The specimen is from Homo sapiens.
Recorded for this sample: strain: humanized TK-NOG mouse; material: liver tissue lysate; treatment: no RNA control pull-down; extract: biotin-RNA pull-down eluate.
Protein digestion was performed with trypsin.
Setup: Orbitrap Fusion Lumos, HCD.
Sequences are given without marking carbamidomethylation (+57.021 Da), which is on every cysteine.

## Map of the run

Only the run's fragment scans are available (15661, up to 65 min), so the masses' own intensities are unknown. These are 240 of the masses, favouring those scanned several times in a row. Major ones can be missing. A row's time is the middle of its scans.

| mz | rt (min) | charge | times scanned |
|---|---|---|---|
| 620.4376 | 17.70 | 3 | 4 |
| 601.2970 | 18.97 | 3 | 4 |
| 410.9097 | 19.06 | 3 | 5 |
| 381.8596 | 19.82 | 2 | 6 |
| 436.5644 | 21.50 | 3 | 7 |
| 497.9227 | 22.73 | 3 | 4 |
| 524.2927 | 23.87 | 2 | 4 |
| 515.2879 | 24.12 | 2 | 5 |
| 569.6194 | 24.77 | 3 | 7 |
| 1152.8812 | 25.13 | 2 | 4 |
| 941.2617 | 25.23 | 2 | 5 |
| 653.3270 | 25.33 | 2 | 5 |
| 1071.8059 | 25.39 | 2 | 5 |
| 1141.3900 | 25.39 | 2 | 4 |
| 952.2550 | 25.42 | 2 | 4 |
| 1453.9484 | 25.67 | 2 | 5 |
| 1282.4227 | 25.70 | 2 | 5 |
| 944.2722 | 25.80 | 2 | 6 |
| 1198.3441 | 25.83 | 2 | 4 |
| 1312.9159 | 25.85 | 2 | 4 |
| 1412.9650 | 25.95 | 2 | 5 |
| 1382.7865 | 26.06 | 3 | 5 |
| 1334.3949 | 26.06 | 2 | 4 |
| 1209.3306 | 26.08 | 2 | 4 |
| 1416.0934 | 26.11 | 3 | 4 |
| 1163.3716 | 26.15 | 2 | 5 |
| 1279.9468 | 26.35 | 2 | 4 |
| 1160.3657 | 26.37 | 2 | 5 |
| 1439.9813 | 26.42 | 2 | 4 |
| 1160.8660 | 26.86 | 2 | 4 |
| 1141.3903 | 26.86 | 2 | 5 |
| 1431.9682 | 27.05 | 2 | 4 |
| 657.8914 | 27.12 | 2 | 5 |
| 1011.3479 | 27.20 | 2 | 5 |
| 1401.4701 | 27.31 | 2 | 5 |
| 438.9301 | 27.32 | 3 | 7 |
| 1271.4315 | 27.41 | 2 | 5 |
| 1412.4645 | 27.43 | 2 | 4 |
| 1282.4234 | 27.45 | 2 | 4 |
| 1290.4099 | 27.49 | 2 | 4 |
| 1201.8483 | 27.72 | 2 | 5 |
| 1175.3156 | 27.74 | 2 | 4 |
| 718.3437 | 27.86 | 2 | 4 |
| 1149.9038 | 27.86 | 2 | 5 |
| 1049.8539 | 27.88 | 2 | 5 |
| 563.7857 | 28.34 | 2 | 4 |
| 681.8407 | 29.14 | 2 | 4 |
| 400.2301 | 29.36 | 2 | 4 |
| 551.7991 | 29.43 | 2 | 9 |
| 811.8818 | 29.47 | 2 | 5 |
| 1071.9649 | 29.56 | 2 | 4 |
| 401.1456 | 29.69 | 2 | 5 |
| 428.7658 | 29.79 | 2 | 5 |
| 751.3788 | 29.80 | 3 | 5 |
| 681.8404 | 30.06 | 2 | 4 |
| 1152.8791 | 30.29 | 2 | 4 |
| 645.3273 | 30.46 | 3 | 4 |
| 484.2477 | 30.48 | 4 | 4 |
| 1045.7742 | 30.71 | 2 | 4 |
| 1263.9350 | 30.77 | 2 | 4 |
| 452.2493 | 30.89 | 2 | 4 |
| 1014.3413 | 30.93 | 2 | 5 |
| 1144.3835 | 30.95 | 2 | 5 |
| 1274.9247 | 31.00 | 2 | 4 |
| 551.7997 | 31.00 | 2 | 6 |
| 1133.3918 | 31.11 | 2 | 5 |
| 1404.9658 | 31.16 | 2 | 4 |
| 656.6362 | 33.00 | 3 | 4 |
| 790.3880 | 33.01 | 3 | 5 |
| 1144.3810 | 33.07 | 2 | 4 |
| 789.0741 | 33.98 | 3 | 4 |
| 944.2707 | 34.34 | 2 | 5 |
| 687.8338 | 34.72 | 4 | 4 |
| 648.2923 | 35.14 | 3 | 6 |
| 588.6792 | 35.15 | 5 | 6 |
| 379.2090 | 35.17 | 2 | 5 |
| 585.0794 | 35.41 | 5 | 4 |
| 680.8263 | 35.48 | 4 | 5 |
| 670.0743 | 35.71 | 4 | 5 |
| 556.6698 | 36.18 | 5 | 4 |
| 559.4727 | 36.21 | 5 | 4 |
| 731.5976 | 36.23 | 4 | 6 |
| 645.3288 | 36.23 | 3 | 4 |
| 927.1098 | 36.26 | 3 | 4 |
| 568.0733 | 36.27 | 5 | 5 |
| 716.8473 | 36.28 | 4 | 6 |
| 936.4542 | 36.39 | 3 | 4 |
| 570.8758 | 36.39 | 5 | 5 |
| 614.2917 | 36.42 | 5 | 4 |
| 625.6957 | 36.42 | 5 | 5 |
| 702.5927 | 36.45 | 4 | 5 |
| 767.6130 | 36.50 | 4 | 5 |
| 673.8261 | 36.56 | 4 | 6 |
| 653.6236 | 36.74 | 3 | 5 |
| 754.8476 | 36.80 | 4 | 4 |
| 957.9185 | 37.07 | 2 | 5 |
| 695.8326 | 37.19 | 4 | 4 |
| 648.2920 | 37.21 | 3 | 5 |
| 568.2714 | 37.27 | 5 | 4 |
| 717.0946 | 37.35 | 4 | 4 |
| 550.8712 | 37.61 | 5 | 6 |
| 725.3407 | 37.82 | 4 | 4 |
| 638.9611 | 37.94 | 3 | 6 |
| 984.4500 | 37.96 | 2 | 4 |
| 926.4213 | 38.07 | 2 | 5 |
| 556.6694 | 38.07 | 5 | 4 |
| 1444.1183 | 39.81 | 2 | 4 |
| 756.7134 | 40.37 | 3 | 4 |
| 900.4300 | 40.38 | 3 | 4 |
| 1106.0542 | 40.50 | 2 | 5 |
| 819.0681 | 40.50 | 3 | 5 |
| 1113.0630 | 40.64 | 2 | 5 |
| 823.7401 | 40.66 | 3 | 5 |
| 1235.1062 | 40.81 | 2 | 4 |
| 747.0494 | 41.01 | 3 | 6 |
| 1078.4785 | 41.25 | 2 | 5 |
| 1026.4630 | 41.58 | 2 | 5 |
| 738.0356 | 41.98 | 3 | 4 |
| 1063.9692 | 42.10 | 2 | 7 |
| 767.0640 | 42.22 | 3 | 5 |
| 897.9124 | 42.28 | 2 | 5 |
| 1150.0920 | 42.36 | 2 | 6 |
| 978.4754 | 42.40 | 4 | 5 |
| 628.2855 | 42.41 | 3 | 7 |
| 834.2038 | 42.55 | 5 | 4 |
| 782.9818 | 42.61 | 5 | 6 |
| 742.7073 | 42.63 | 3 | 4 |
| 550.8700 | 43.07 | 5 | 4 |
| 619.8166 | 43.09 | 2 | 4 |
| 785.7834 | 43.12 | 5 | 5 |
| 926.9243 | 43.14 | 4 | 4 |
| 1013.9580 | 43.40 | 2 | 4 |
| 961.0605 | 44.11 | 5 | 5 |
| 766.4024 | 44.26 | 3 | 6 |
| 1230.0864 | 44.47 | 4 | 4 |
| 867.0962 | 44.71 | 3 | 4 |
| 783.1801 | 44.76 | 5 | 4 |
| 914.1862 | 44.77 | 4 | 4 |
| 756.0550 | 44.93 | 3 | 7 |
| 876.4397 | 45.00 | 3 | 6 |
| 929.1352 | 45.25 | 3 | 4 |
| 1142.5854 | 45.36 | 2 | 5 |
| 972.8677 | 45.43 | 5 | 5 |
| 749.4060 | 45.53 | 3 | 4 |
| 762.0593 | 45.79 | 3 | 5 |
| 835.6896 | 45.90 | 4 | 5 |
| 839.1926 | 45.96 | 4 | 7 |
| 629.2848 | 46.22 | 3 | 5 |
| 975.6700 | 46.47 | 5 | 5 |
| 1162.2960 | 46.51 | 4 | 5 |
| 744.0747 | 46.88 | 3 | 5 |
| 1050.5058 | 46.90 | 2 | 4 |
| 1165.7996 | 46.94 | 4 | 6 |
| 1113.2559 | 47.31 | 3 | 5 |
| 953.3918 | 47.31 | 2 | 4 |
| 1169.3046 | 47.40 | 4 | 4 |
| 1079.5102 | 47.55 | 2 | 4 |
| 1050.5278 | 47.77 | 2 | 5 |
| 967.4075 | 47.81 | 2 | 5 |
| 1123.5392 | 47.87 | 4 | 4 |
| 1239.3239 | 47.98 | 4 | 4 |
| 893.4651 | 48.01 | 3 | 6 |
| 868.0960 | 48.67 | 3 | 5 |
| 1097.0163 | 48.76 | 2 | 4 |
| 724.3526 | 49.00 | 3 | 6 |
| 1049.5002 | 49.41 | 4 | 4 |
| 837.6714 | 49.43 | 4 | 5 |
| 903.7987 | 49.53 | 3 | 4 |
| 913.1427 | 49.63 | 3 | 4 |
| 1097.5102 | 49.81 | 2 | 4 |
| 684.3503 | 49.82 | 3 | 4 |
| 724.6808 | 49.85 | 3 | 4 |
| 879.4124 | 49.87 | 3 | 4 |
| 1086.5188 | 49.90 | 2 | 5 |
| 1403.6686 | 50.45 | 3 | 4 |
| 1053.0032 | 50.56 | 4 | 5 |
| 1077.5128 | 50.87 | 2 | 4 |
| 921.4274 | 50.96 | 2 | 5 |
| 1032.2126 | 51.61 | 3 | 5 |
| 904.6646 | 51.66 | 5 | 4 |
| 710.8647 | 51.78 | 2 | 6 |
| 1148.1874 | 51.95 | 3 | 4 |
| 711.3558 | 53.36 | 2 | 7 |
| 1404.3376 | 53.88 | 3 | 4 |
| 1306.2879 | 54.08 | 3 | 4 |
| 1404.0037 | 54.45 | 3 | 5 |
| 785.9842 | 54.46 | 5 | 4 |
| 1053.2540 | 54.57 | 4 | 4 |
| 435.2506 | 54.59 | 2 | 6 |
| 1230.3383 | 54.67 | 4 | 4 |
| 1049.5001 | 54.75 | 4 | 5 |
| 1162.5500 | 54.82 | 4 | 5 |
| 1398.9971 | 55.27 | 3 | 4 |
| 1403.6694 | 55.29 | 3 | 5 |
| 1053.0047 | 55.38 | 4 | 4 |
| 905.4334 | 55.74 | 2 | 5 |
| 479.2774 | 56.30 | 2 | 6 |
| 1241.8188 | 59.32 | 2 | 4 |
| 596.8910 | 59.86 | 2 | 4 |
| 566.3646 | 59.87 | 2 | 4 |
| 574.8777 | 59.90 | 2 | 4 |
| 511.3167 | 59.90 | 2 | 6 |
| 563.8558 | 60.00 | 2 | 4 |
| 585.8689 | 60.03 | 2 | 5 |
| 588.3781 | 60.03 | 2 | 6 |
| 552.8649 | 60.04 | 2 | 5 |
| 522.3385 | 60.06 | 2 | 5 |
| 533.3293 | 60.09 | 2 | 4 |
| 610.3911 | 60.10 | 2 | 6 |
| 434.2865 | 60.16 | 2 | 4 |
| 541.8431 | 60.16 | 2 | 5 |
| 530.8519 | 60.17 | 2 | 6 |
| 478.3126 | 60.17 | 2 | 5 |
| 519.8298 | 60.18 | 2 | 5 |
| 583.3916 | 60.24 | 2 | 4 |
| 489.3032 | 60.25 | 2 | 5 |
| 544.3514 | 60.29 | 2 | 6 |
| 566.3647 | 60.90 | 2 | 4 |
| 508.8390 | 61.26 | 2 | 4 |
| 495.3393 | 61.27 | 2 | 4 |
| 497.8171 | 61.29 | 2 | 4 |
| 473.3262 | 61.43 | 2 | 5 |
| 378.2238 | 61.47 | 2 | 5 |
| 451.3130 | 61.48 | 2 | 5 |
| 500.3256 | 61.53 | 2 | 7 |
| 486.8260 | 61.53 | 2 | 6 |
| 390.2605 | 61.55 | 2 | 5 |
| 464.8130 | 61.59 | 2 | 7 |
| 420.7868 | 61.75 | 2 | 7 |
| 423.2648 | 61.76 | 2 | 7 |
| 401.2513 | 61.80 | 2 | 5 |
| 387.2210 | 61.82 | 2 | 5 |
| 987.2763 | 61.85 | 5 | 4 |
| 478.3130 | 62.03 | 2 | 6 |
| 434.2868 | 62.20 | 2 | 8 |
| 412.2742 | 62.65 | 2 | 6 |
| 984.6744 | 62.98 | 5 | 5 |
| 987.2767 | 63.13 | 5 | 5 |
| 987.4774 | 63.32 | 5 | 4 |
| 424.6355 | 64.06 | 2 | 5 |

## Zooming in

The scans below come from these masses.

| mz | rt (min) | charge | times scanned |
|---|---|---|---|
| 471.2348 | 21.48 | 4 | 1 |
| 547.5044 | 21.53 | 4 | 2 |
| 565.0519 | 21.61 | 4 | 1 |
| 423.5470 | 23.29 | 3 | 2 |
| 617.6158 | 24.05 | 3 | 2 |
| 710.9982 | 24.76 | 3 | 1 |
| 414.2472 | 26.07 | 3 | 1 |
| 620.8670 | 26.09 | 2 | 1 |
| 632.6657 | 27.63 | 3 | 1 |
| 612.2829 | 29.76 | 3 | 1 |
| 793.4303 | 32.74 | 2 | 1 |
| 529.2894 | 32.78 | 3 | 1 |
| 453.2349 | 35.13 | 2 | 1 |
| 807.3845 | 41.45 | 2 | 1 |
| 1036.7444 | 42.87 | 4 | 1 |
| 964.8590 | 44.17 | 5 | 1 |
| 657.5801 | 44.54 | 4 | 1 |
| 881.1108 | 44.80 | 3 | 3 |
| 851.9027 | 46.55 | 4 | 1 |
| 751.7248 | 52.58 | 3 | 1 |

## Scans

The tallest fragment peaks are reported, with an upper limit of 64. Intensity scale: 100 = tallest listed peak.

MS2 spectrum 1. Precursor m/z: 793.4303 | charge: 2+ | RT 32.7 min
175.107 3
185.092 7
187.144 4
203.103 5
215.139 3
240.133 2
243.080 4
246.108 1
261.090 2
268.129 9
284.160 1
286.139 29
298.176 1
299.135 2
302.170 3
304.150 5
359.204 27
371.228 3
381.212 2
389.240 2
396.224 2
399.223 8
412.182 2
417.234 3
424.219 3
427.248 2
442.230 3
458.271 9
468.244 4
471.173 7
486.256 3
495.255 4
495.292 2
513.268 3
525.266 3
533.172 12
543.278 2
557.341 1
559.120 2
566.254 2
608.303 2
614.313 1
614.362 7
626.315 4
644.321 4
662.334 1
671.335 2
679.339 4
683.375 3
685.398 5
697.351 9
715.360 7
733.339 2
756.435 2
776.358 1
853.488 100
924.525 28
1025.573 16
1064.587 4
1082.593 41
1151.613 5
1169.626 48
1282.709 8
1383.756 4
Peak labels:
m/z 359.204: y3+
m/z 458.271: y4+
m/z 557.341: y5+
m/z 614.362: y6+
m/z 685.398: y7+
m/z 756.435: y8+
m/z 853.488: y9+
m/z 427.248: y9++
m/z 924.525: y10+
m/z 1025.573: y11+
m/z 1082.593: y12+
m/z 1169.626: y13+
m/z 1282.709: y14+
m/z 1383.756: y15+
m/z 203.103: b2+
m/z 304.150: b3+
m/z 417.234: b4+
m/z 662.334: b7+
m/z 1064.587: y12-H2O+
m/z 1151.613: y13-H2O+
m/z 683.375: y15-H2O++
m/z 185.092: b2-H2O+
m/z 286.139: b3-H2O+
m/z 399.223: b4-H2O+
m/z 486.256: b5-H2O+
m/z 543.278: b6-H2O+
m/z 644.321: b7-H2O+
m/z 715.360: b8-H2O+
m/z 175.107: a2+
m/z 389.240: a4+
m/z 187.144: internal TL-CO
m/z 215.139: internal TL
m/z 240.133: internal APA
m/z 246.108: internal SGT
m/z 284.160: internal VPS
m/z 302.170: internal TLS
m/z 396.224: internal PAAGV
m/z 495.292: internal PAAGVV
Possible peptides:
  TTTLSGTAPAAGVVPSR	99%

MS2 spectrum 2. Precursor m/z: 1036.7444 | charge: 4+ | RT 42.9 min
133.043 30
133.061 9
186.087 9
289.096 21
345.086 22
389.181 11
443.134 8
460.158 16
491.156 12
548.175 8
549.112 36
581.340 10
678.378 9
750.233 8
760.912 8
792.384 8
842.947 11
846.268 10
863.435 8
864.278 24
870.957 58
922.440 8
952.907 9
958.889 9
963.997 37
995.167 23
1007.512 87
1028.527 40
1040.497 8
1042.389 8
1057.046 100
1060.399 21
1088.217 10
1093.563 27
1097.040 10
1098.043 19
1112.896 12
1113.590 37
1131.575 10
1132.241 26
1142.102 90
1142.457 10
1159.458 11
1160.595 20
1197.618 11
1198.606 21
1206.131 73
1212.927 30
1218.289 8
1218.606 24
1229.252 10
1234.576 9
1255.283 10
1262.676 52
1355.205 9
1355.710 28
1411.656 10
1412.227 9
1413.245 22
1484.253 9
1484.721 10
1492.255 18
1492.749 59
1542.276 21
Peak labels:
m/z 760.912: y13++
m/z 870.957: y15++
m/z 963.997: y16++
m/z 1007.512: y17++
m/z 1057.046: y18++
m/z 1113.590: y19++
m/z 1142.102: y20++
m/z 1206.131: y21++
m/z 1262.676: y22++
m/z 1355.205: y24++
m/z 1412.227: y25++
m/z 1492.255: y26++
m/z 995.167: y26+++
m/z 1093.563: y29+++
m/z 1131.575: y31+++
m/z 1160.595: y32+++
m/z 491.156: b4+
m/z 548.175: b5+
m/z 750.233: b7+
m/z 864.278: b9+
m/z 1060.399: b11+
m/z 1159.458: b12+
m/z 1197.618: y21-NH3++
m/z 345.086: b3-H2O+
m/z 846.268: b9-H2O+
m/z 1042.389: b11-H2O+
m/z 1142.457: b12-NH3+
m/z 186.087: internal QG
m/z 289.096: internal CQ
m/z 133.043: Imm-C(cam)
m/z 1355.710: y24++ iso1
m/z 1492.749: y26++ iso1
Possible peptides:
  DSCQGDSGGPVVCNGQLQGIVSWGYGCAQKRRPGVYTK picked at isotope +2	70%
  DSCQGDSGGPVVCN[+0.9840]GQLQGIVSWGYGCAQKRRPGVYTK picked at isotope +1	15%
A deamidated peptide is hard to tell from a heavier isotope of the unmodified one.

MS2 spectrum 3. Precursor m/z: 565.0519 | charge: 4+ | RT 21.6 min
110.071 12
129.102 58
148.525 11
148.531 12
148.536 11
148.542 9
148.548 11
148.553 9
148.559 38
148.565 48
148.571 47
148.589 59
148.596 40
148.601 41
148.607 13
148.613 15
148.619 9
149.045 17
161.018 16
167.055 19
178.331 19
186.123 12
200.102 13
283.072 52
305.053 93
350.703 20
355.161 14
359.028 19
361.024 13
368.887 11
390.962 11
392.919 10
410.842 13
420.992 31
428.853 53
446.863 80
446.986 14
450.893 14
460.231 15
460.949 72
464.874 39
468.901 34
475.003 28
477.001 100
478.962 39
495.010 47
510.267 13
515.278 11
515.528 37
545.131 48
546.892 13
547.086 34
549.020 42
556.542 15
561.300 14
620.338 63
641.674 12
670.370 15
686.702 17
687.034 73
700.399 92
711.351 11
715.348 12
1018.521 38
Peak labels:
m/z 700.399: y6+
m/z 350.703: y6++
m/z 620.338: y11++
m/z 686.702: y18+++
m/z 515.278: y18++++
m/z 200.102: b2+
m/z 711.351: b6+
m/z 460.231: b8++
m/z 1018.521: b9+
m/z 715.348: b13++
m/z 129.102: y1-H2O+
m/z 110.071: Imm-H
Possible peptides:
  AQHVFQHAVPQEGKPITNQK	70%

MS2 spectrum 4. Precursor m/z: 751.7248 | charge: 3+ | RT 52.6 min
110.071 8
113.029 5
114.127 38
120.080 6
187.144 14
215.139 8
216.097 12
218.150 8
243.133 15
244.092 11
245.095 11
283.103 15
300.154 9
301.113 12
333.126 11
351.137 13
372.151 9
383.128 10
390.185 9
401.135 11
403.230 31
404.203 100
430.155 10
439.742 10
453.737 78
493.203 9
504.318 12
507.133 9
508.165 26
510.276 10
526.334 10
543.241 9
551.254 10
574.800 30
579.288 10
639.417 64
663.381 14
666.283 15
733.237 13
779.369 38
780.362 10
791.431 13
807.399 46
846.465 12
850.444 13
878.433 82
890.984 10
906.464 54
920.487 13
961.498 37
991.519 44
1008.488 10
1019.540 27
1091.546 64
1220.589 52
Peak labels:
m/z 218.150: y2+
m/z 403.230: y4+
m/z 663.381: y6+
m/z 791.431: y7+
m/z 920.487: y8+
m/z 1091.546: y10+
m/z 300.154: b3+
m/z 551.254: b5+
m/z 807.399: b7+
m/z 404.203: b7++
m/z 906.464: b8+
m/z 453.737: b8++
m/z 1019.540: b9+
m/z 510.276: b9++
m/z 283.103: internal GNE-H2O
m/z 301.113: internal GNE
m/z 372.151: internal NEQ
m/z 110.071: Imm-H
m/z 120.080: Imm-F
Possible peptides:
  LGEHNIE[+14.0157]VLE[+14.0157]GNEQFINAAK	80%
  LGE[+14.0157]HNIEVLE[+14.0157]GNEQFINAAK	5%
Too few site-determining ions to place the modification firmly.

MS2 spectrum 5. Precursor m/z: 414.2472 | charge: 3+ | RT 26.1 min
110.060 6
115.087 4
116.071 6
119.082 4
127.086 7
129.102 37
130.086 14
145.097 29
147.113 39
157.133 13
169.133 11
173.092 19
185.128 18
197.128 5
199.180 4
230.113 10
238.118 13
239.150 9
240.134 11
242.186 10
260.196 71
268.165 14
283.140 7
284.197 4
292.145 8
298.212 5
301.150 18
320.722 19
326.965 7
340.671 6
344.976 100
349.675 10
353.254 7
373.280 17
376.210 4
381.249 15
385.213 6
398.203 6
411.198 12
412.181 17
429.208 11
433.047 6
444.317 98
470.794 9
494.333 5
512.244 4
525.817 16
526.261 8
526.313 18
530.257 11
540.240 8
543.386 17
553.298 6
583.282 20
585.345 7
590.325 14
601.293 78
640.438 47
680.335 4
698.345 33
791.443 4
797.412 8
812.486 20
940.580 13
Peak labels:
m/z 147.113: y1+
m/z 260.196: y2+
m/z 373.280: y3+
m/z 444.317: y4+
m/z 543.386: y5+
m/z 640.438: y6+
m/z 320.722: y6++
m/z 812.486: y8+
m/z 940.580: y9+
m/z 470.794: y9++
m/z 585.345: y11++
m/z 173.092: b2+
m/z 301.150: b3+
m/z 601.293: b6+
m/z 698.345: b7+
m/z 349.675: b7++
m/z 797.412: b8+
m/z 129.102: y1-H2O+
m/z 130.086: y1-NH3+
m/z 242.186: y2-H2O+
m/z 525.817: y10-H2O++
m/z 526.313: y10-NH3++
m/z 283.140: b3-H2O+
m/z 583.282: b6-H2O+
m/z 292.145: b6-H2O++
m/z 680.335: b7-H2O+
m/z 340.671: b7-H2O++
m/z 145.097: a2+
m/z 157.133: internal AI-CO
m/z 169.133: internal PV-CO
m/z 185.128: internal AI
m/z 197.128: internal PV
m/z 230.113: internal TQ
m/z 268.165: internal PVA
m/z 284.197: internal VAI
m/z 298.212: internal AIL
m/z 381.249: internal PVAI
m/z 398.203: internal KGDP
m/z 429.208: internal QKGD
m/z 494.333: internal PVAIL
Possible peptides:
  ATQKGDPVAILK	99%

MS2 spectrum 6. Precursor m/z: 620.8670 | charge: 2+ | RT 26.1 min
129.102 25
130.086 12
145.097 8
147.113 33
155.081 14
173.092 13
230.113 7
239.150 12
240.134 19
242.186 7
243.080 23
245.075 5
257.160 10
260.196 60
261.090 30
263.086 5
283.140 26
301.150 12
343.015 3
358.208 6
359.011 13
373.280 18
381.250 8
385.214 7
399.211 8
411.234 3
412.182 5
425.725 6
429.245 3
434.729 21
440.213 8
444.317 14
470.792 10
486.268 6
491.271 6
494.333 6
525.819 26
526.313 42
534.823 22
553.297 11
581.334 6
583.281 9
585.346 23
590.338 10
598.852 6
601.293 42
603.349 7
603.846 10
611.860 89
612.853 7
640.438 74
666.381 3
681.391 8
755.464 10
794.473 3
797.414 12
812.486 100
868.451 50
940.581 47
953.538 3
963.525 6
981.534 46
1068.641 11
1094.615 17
The same neutral mass as scan 5, in a different charge state and at about the same time. The peaks in common include scan 5's y2+, y3+, y4+, y6+, y8+, y9+, y9++ and y11++.
Peak labels:
m/z 147.113: y1+
m/z 260.196: y2+
m/z 373.280: y3+
m/z 444.317: y4+
m/z 640.438: y6+
m/z 755.464: y7+
m/z 812.486: y8+
m/z 940.581: y9+
m/z 470.792: y9++
m/z 1068.641: y10+
m/z 534.823: y10++
m/z 585.346: y11++
m/z 173.092: b2+
m/z 301.150: b3+
m/z 429.245: b4+
m/z 486.268: b5+
m/z 601.293: b6+
m/z 797.414: b8+
m/z 399.211: b8++
m/z 868.451: b9+
m/z 434.729: b9++
m/z 981.534: b10+
m/z 491.271: b10++
m/z 1094.615: b11+
m/z 129.102: y1-H2O+
m/z 130.086: y1-NH3+
m/z 242.186: y2-H2O+
m/z 794.473: y8-H2O+
m/z 525.819: y10-H2O++
m/z 526.313: y10-NH3++
m/z 155.081: b2-H2O+
m/z 283.140: b3-H2O+
m/z 411.234: b4-H2O+
m/z 583.281: b6-H2O+
m/z 425.725: b9-H2O++
m/z 963.525: b10-H2O+
m/z 145.097: a2+
m/z 953.538: a10+
m/z 611.860: p-H2O++
m/z 230.113: internal TQ
m/z 257.160: internal QK
m/z 358.208: internal TQK
m/z 381.250: internal PVAI
m/z 494.333: internal PVAIL
Possible peptides:
  ATQKGDPVAILK	99%

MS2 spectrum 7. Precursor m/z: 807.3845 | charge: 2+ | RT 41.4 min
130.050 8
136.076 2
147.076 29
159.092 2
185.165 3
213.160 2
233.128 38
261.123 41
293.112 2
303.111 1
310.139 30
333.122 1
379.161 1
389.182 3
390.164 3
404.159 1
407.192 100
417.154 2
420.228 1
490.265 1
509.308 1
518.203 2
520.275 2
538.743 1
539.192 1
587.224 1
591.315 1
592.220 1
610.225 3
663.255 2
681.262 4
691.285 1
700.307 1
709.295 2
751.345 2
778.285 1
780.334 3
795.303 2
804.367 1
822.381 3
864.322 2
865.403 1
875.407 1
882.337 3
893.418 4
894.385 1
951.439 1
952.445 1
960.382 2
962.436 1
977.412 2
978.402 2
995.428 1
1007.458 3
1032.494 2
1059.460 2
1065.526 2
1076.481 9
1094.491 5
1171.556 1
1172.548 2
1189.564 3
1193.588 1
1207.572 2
Peak labels: -
Possible peptides: not identified

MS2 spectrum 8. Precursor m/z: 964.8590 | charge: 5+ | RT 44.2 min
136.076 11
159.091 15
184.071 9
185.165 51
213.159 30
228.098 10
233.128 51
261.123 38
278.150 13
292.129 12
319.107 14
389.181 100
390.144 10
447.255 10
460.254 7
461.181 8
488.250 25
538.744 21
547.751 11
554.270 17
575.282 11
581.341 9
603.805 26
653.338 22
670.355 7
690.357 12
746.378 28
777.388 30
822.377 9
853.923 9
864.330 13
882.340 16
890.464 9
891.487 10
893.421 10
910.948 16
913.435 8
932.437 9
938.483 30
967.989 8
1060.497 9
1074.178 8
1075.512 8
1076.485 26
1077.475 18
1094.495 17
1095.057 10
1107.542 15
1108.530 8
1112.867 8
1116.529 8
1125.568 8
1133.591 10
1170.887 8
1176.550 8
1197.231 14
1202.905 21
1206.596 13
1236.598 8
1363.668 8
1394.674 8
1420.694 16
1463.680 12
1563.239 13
Peak labels:
m/z 777.388: y13++
m/z 575.282: y15+++
m/z 910.948: y16++
m/z 967.989: y17++
m/z 1125.568: y10-H2O+
m/z 853.923: y15-NH3++
m/z 136.076: Imm-Y
m/z 159.091: Imm-W
Possible peptides:
  WQMLIGKTWTDFEHMETIEKGYCNPGIHLCSVGSYTINFR picked at isotope +1	60%

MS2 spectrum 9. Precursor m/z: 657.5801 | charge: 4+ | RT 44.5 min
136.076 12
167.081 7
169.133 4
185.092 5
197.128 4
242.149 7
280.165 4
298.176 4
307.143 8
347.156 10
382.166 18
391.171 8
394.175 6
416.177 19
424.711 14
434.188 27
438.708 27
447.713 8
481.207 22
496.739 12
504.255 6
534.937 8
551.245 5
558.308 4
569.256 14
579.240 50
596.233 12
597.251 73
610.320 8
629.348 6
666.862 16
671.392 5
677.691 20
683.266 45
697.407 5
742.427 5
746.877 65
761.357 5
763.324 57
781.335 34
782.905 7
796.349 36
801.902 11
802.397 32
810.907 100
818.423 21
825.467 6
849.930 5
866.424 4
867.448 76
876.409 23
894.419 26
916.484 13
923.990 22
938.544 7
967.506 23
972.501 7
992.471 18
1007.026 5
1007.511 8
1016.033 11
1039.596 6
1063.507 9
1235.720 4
Peak labels: -
Possible peptides: not identified

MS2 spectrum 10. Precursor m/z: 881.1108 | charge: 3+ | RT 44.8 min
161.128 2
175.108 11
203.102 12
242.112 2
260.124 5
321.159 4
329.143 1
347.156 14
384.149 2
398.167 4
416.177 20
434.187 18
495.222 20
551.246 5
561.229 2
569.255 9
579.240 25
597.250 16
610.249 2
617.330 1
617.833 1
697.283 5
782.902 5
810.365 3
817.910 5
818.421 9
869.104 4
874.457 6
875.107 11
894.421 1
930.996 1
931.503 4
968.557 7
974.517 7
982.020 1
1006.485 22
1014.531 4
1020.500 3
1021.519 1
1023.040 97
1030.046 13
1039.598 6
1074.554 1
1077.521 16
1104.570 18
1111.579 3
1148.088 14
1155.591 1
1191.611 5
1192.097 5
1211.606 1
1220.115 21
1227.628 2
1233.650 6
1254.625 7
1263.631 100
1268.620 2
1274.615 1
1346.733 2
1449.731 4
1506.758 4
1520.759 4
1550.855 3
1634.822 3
Peak labels: -
Possible peptides: no confident match

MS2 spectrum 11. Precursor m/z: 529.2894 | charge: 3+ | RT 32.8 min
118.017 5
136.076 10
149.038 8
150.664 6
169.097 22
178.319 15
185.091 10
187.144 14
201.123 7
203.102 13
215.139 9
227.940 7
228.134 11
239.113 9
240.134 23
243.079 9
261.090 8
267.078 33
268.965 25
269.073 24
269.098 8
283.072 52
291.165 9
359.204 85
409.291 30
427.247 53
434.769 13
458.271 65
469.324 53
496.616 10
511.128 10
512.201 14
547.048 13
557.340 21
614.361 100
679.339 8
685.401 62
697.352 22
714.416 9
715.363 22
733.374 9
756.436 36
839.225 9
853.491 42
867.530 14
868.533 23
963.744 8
The same neutral mass as scan 1, at another charge and at about the same time. Recurring here: that scan's y3+, y4+, y5+, y6+, y7+, y8+, y9+ and y9++.
Peak labels:
m/z 359.204: y3+
m/z 458.271: y4+
m/z 557.340: y5+
m/z 614.361: y6+
m/z 685.401: y7+
m/z 756.436: y8+
m/z 853.491: y9+
m/z 427.247: y9++
m/z 203.102: b2+
m/z 733.374: b8+
m/z 185.091: b2-H2O+
m/z 715.363: b8-H2O+
m/z 169.097: internal AP
m/z 187.144: internal TL-CO
m/z 201.123: internal LS
m/z 215.139: internal TL
m/z 228.134: internal AGV
m/z 240.134: internal APA
Possible peptides:
  TTTLSGTAPAAGVVPSR	99%

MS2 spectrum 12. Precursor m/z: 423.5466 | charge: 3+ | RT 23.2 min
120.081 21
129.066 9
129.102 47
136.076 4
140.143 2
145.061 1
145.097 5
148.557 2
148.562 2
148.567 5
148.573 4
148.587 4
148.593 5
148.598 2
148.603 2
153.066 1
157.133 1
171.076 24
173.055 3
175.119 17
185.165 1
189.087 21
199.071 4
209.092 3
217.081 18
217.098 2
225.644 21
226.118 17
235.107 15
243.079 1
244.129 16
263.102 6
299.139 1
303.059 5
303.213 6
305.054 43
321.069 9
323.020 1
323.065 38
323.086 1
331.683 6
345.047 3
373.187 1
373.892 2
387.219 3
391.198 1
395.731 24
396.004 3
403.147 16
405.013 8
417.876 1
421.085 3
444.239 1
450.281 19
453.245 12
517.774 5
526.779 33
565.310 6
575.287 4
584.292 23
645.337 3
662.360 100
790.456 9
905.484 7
Peak labels:
m/z 175.119: y1+
m/z 303.213: y2+
m/z 450.281: y3+
m/z 225.644: y3++
m/z 565.310: y4+
m/z 662.360: y5+
m/z 331.683: y5++
m/z 790.456: y6+
m/z 395.731: y6++
m/z 905.484: y7+
m/z 453.245: y7++
m/z 526.779: y8++
m/z 584.292: y9++
m/z 217.081: b2+
m/z 645.337: y5-NH3+
m/z 387.219: y6-NH3++
m/z 444.239: y7-H2O++
m/z 517.774: y8-H2O++
m/z 575.287: y9-H2O++
m/z 199.071: b2-H2O+
m/z 189.087: a2+
m/z 235.107: internal DF-CO
m/z 244.129: internal DK
m/z 263.102: internal DF
m/z 391.198: internal FDK
m/z 120.081: Imm-F
Possible peptides:
  TDFDKPDFKR	99%

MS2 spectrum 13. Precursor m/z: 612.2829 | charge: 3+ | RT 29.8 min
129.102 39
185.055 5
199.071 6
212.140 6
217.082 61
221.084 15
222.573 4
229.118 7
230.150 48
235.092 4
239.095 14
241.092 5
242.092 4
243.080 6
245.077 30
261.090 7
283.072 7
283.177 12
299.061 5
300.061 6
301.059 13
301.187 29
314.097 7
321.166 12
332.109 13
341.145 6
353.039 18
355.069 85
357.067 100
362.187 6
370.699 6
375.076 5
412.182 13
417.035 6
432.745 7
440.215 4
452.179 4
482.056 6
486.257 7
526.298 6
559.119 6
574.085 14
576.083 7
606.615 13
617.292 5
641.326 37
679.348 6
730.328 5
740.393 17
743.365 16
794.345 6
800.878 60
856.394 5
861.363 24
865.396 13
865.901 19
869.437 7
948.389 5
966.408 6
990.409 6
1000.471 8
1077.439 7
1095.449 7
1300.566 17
Peak labels:
m/z 235.092: y2+
m/z 966.408: y8+
m/z 1095.449: y9+
m/z 230.150: b2+
m/z 301.187: b3+
m/z 526.298: b5+
m/z 641.326: b6+
m/z 321.166: b6++
m/z 740.393: b7+
m/z 370.699: b7++
m/z 869.437: b8+
m/z 1000.471: b9+
m/z 743.365: b13++
m/z 800.878: b14++
m/z 865.396: b15++
m/z 217.082: y2-H2O+
m/z 332.109: y3-H2O+
m/z 948.389: y8-H2O+
m/z 1077.439: y9-H2O+
m/z 794.345: y14-H2O++
m/z 212.140: b2-H2O+
m/z 283.177: b3-H2O+
m/z 362.187: b7-NH3++
m/z 856.394: b15-H2O++
m/z 229.118: internal VE
m/z 243.080: internal EM-H2O
m/z 245.077: internal ED
m/z 261.090: internal EM
m/z 341.145: internal PQD
m/z 412.182: internal APQD
m/z 440.215: internal PQDV
m/z 486.257: internal KDLE
m/z 865.901: b15++ iso1
Possible peptides:
  TKAPQDVEMKDLEDES	99%

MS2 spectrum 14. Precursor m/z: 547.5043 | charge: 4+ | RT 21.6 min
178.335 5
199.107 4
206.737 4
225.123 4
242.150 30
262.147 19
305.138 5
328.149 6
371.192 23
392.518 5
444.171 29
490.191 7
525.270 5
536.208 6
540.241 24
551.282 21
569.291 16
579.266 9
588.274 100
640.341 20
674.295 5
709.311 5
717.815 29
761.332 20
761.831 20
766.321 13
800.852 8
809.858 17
Peak labels:
m/z 640.341: y6+
m/z 588.274: y11++
m/z 392.518: y11+++
m/z 674.295: y13++
m/z 717.815: y14++
m/z 761.332: y15++
m/z 809.858: y16++
m/z 540.241: y16+++
m/z 242.150: b2+
m/z 371.192: b3+
m/z 569.291: b5+
m/z 579.266: y11-H2O++
m/z 800.852: y16-H2O++
m/z 225.123: b2-NH3+
m/z 551.282: b5-H2O+
m/z 199.107: internal PT
m/z 328.149: internal EPT
m/z 444.171: internal PSSGD
m/z 536.208: internal PGEHD
m/z 761.831: y15++ iso1
Possible peptides:
  LQEPTPSSGDPGEHDPASTHK	90%

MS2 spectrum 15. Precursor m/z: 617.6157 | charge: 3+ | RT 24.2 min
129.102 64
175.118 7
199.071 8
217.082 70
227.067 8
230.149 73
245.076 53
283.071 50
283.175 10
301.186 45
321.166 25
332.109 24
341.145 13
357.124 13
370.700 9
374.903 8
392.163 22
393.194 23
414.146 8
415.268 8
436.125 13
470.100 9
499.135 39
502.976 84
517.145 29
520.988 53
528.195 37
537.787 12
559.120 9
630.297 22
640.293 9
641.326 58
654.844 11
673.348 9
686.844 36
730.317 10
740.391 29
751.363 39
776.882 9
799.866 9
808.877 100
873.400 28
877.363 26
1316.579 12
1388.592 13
Compared with scan 13, this peptide measures about 16.00 Da heavier. The peaks in common include scan 13's b2+, b3+, b6+, b6++, b7+ and b7++. Moved by the same mass, divided by the ion's charge: that scan's b13++ to 751.363, b14++ to 808.877, b15++ to 873.400.
Peak labels:
m/z 230.149: b2+
m/z 301.186: b3+
m/z 641.326: b6+
m/z 321.166: b6++
m/z 740.391: b7+
m/z 370.700: b7++
m/z 630.297: b11++
m/z 686.844: b12++
m/z 751.363: b13++
m/z 808.877: b14++
m/z 873.400: b15++
m/z 217.082: y2-H2O+
m/z 332.109: y3-H2O+
m/z 283.175: b3-H2O+
m/z 799.866: b14-H2O++
m/z 227.067: internal ED-H2O
m/z 245.076: internal ED
m/z 341.145: internal PQD
Possible peptides:
  TKAPQDVEM[+15.9949]KDLEDES	99%

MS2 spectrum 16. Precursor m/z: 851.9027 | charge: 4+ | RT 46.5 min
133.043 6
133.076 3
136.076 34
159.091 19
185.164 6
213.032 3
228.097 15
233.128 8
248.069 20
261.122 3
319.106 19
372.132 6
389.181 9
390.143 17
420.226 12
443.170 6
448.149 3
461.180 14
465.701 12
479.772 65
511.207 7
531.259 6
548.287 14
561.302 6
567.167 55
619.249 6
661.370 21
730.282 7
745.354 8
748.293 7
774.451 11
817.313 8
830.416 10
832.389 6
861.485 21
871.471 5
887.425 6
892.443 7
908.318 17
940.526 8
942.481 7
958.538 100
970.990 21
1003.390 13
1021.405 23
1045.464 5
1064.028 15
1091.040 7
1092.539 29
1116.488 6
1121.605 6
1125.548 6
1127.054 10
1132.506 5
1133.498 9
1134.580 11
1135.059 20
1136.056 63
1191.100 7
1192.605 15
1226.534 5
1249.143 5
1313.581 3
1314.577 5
Peak labels:
m/z 420.226: y3+
m/z 548.287: y4+
m/z 661.370: y5+
m/z 774.451: y6+
m/z 861.485: y7+
m/z 958.538: y8+
m/z 479.772: y8++
m/z 1121.605: y9+
m/z 561.302: y9++
m/z 942.481: y17++
m/z 970.990: y18++
m/z 1064.028: y19++
m/z 1092.539: y20++
m/z 1136.056: y21++
m/z 1192.605: y22++
m/z 1249.143: y23++
m/z 248.069: b2+
m/z 319.106: b3+
m/z 390.143: b4+
m/z 461.180: b5+
m/z 619.249: b7+
m/z 748.293: b8+
m/z 908.318: b9+
m/z 1021.405: b10+
m/z 531.259: y4-NH3+
m/z 940.526: y8-H2O+
m/z 1127.054: y21-H2O++
m/z 372.132: b4-H2O+
m/z 443.170: b5-H2O+
m/z 730.282: b8-H2O+
m/z 1003.390: b10-H2O+
m/z 1116.488: b11-H2O+
m/z 1133.498: b23-H2O++
m/z 233.128: internal YP-CO
m/z 261.122: internal YP
m/z 448.149: internal GTEC
m/z 133.043: Imm-C(cam)
m/z 136.076: Imm-Y
m/z 159.091: Imm-W
Possible peptides:
  SCAAAGTECLISGWGNTK[+14.0157]SSGSSYPSLLQCLK	80%

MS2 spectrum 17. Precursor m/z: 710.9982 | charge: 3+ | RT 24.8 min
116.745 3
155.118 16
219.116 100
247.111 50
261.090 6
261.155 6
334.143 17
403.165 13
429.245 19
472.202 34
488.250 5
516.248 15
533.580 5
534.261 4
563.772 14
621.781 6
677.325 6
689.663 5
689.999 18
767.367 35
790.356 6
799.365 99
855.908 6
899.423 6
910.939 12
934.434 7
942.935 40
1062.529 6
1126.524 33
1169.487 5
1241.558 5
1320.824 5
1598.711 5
Peak labels:
m/z 261.155: y2+
m/z 429.245: y4+
m/z 677.325: y6+
m/z 1126.524: y10+
m/z 563.772: y10++
m/z 1241.558: y11+
m/z 799.365: y15++
m/z 855.908: y16++
m/z 899.423: y17++
m/z 942.935: y18++
m/z 247.111: b2+
m/z 334.143: b3+
m/z 534.261: b5+
m/z 1062.529: y10-CH4SO+
m/z 767.367: y15-CH4SO++
m/z 790.356: y15-H2O++
m/z 910.939: y18-CH4SO++
m/z 934.434: y18-NH3++
m/z 403.165: b4-H2O+
m/z 516.248: b5-H2O+
m/z 219.116: a2+
m/z 689.663: p-CH4SO+++
m/z 472.202: internal PSTAD
Possible peptides:
  M[+15.9949]VSSLPSTADPSHQTM[+15.9949]PANK	90%

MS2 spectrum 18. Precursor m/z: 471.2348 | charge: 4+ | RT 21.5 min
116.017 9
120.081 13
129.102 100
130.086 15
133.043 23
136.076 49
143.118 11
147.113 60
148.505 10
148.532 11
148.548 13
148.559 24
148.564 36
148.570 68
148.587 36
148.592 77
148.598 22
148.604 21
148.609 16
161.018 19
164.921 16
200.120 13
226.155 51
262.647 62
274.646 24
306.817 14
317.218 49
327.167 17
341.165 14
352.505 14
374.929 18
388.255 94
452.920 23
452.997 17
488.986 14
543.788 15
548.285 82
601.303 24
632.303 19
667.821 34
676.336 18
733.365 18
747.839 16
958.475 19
Peak labels:
m/z 147.113: y1+
m/z 317.218: y3+
m/z 388.255: y4+
m/z 548.285: y5+
m/z 274.646: y5++
m/z 733.365: y8+
m/z 958.475: y10+
m/z 543.788: y11++
m/z 601.303: y12++
m/z 226.155: b2+
m/z 341.165: b5++
m/z 632.303: b11++
m/z 667.821: b12++
m/z 747.839: b13++
m/z 129.102: y1-H2O+
m/z 130.086: y1-NH3+
m/z 133.043: Imm-C(cam)
m/z 136.076: Imm-Y
Possible peptides:
  PKYYEDKPQGGACAGLK	99%

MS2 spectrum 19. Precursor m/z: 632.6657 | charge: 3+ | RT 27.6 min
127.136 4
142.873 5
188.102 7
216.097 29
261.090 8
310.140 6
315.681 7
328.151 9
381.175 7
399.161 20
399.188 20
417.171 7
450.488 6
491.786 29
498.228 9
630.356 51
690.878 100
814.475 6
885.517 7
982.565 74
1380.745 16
Peak labels:
m/z 630.356: y5+
m/z 315.681: y5++
m/z 814.475: y7+
m/z 885.517: y8+
m/z 982.565: y9+
m/z 491.786: y9++
m/z 1380.745: y13+
m/z 690.878: y13++
m/z 216.097: b2+
m/z 417.171: b4+
m/z 399.161: b4-H2O+
m/z 498.228: b5-H2O+
m/z 188.102: a2+
m/z 310.140: internal PET-H2O
m/z 328.151: internal PET
m/z 399.188: internal PETA
Possible peptides:
  NTNSVPETAPAAIPETKR	90%

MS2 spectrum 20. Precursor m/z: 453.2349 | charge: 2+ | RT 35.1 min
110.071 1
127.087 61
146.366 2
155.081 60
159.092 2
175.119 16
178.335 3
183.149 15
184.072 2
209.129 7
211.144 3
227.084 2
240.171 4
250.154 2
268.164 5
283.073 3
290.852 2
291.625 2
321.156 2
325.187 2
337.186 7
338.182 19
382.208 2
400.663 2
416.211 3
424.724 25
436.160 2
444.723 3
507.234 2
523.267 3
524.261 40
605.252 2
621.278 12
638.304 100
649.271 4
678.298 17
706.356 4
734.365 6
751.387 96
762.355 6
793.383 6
Peak labels:
m/z 175.119: y1+
m/z 338.182: y2+
m/z 524.261: y3+
m/z 638.304: y4+
m/z 751.387: y5+
m/z 424.724: y6++
m/z 155.081: b2+
m/z 268.164: b3+
m/z 382.208: b4+
m/z 321.156: y2-NH3+
m/z 507.234: y3-NH3+
m/z 621.278: y4-NH3+
m/z 734.365: y5-NH3+
m/z 416.211: y6-NH3++
m/z 250.154: b3-H2O+
m/z 127.087: a2+
m/z 240.171: a3+
m/z 444.723: p-NH3++
m/z 183.149: internal PL-CO
m/z 211.144: internal PL
m/z 325.187: internal PLN
m/z 159.092: Imm-W
Possible peptides:
  GPLNWYR	99%

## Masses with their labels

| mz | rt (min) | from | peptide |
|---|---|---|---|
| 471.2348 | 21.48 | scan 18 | PKYYEDKPQGGACAGLK |
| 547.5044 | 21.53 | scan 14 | LQEPTPSSGDPGEHDPASTHK |
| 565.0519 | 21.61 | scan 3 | AQHVFQHAVPQEGKPITNQK (uncertain) |
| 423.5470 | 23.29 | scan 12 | TDFDKPDFKR |
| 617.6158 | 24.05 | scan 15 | TKAPQDVEM[+15.9949]KDLEDES |
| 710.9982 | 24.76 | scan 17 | M[+15.9949]VSSLPSTADPSHQTM[+15.9949]PANK |
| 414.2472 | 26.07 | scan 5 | ATQKGDPVAILK |
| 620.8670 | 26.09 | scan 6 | ATQKGDPVAILK |
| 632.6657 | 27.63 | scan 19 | NTNSVPETAPAAIPETKR |
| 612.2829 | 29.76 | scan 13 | TKAPQDVEMKDLEDES |
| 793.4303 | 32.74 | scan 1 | TTTLSGTAPAAGVVPSR |
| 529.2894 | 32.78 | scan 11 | TTTLSGTAPAAGVVPSR |
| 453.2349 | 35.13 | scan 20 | GPLNWYR |
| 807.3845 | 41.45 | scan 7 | unknown |
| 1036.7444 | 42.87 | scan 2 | DSCQGDSGGPVVCNGQLQGIVSWGYGCAQKRRPGVYTK picked at isotope +2 (uncertain) |
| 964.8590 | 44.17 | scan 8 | WQMLIGKTWTDFEHMETIEKGYCNPGIHLCSVGSYTINFR picked at isotope +1 (uncertain) |
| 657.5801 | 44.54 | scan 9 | unknown |
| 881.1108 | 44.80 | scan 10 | unknown |
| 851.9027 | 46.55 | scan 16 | SCAAAGTECLISGWGNTK[+14.0157]SSGSSYPSLLQCLK (uncertain) |
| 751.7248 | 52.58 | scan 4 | LGEHNIE[+14.0157]VLE[+14.0157]GNEQFINAAK (site uncertain) |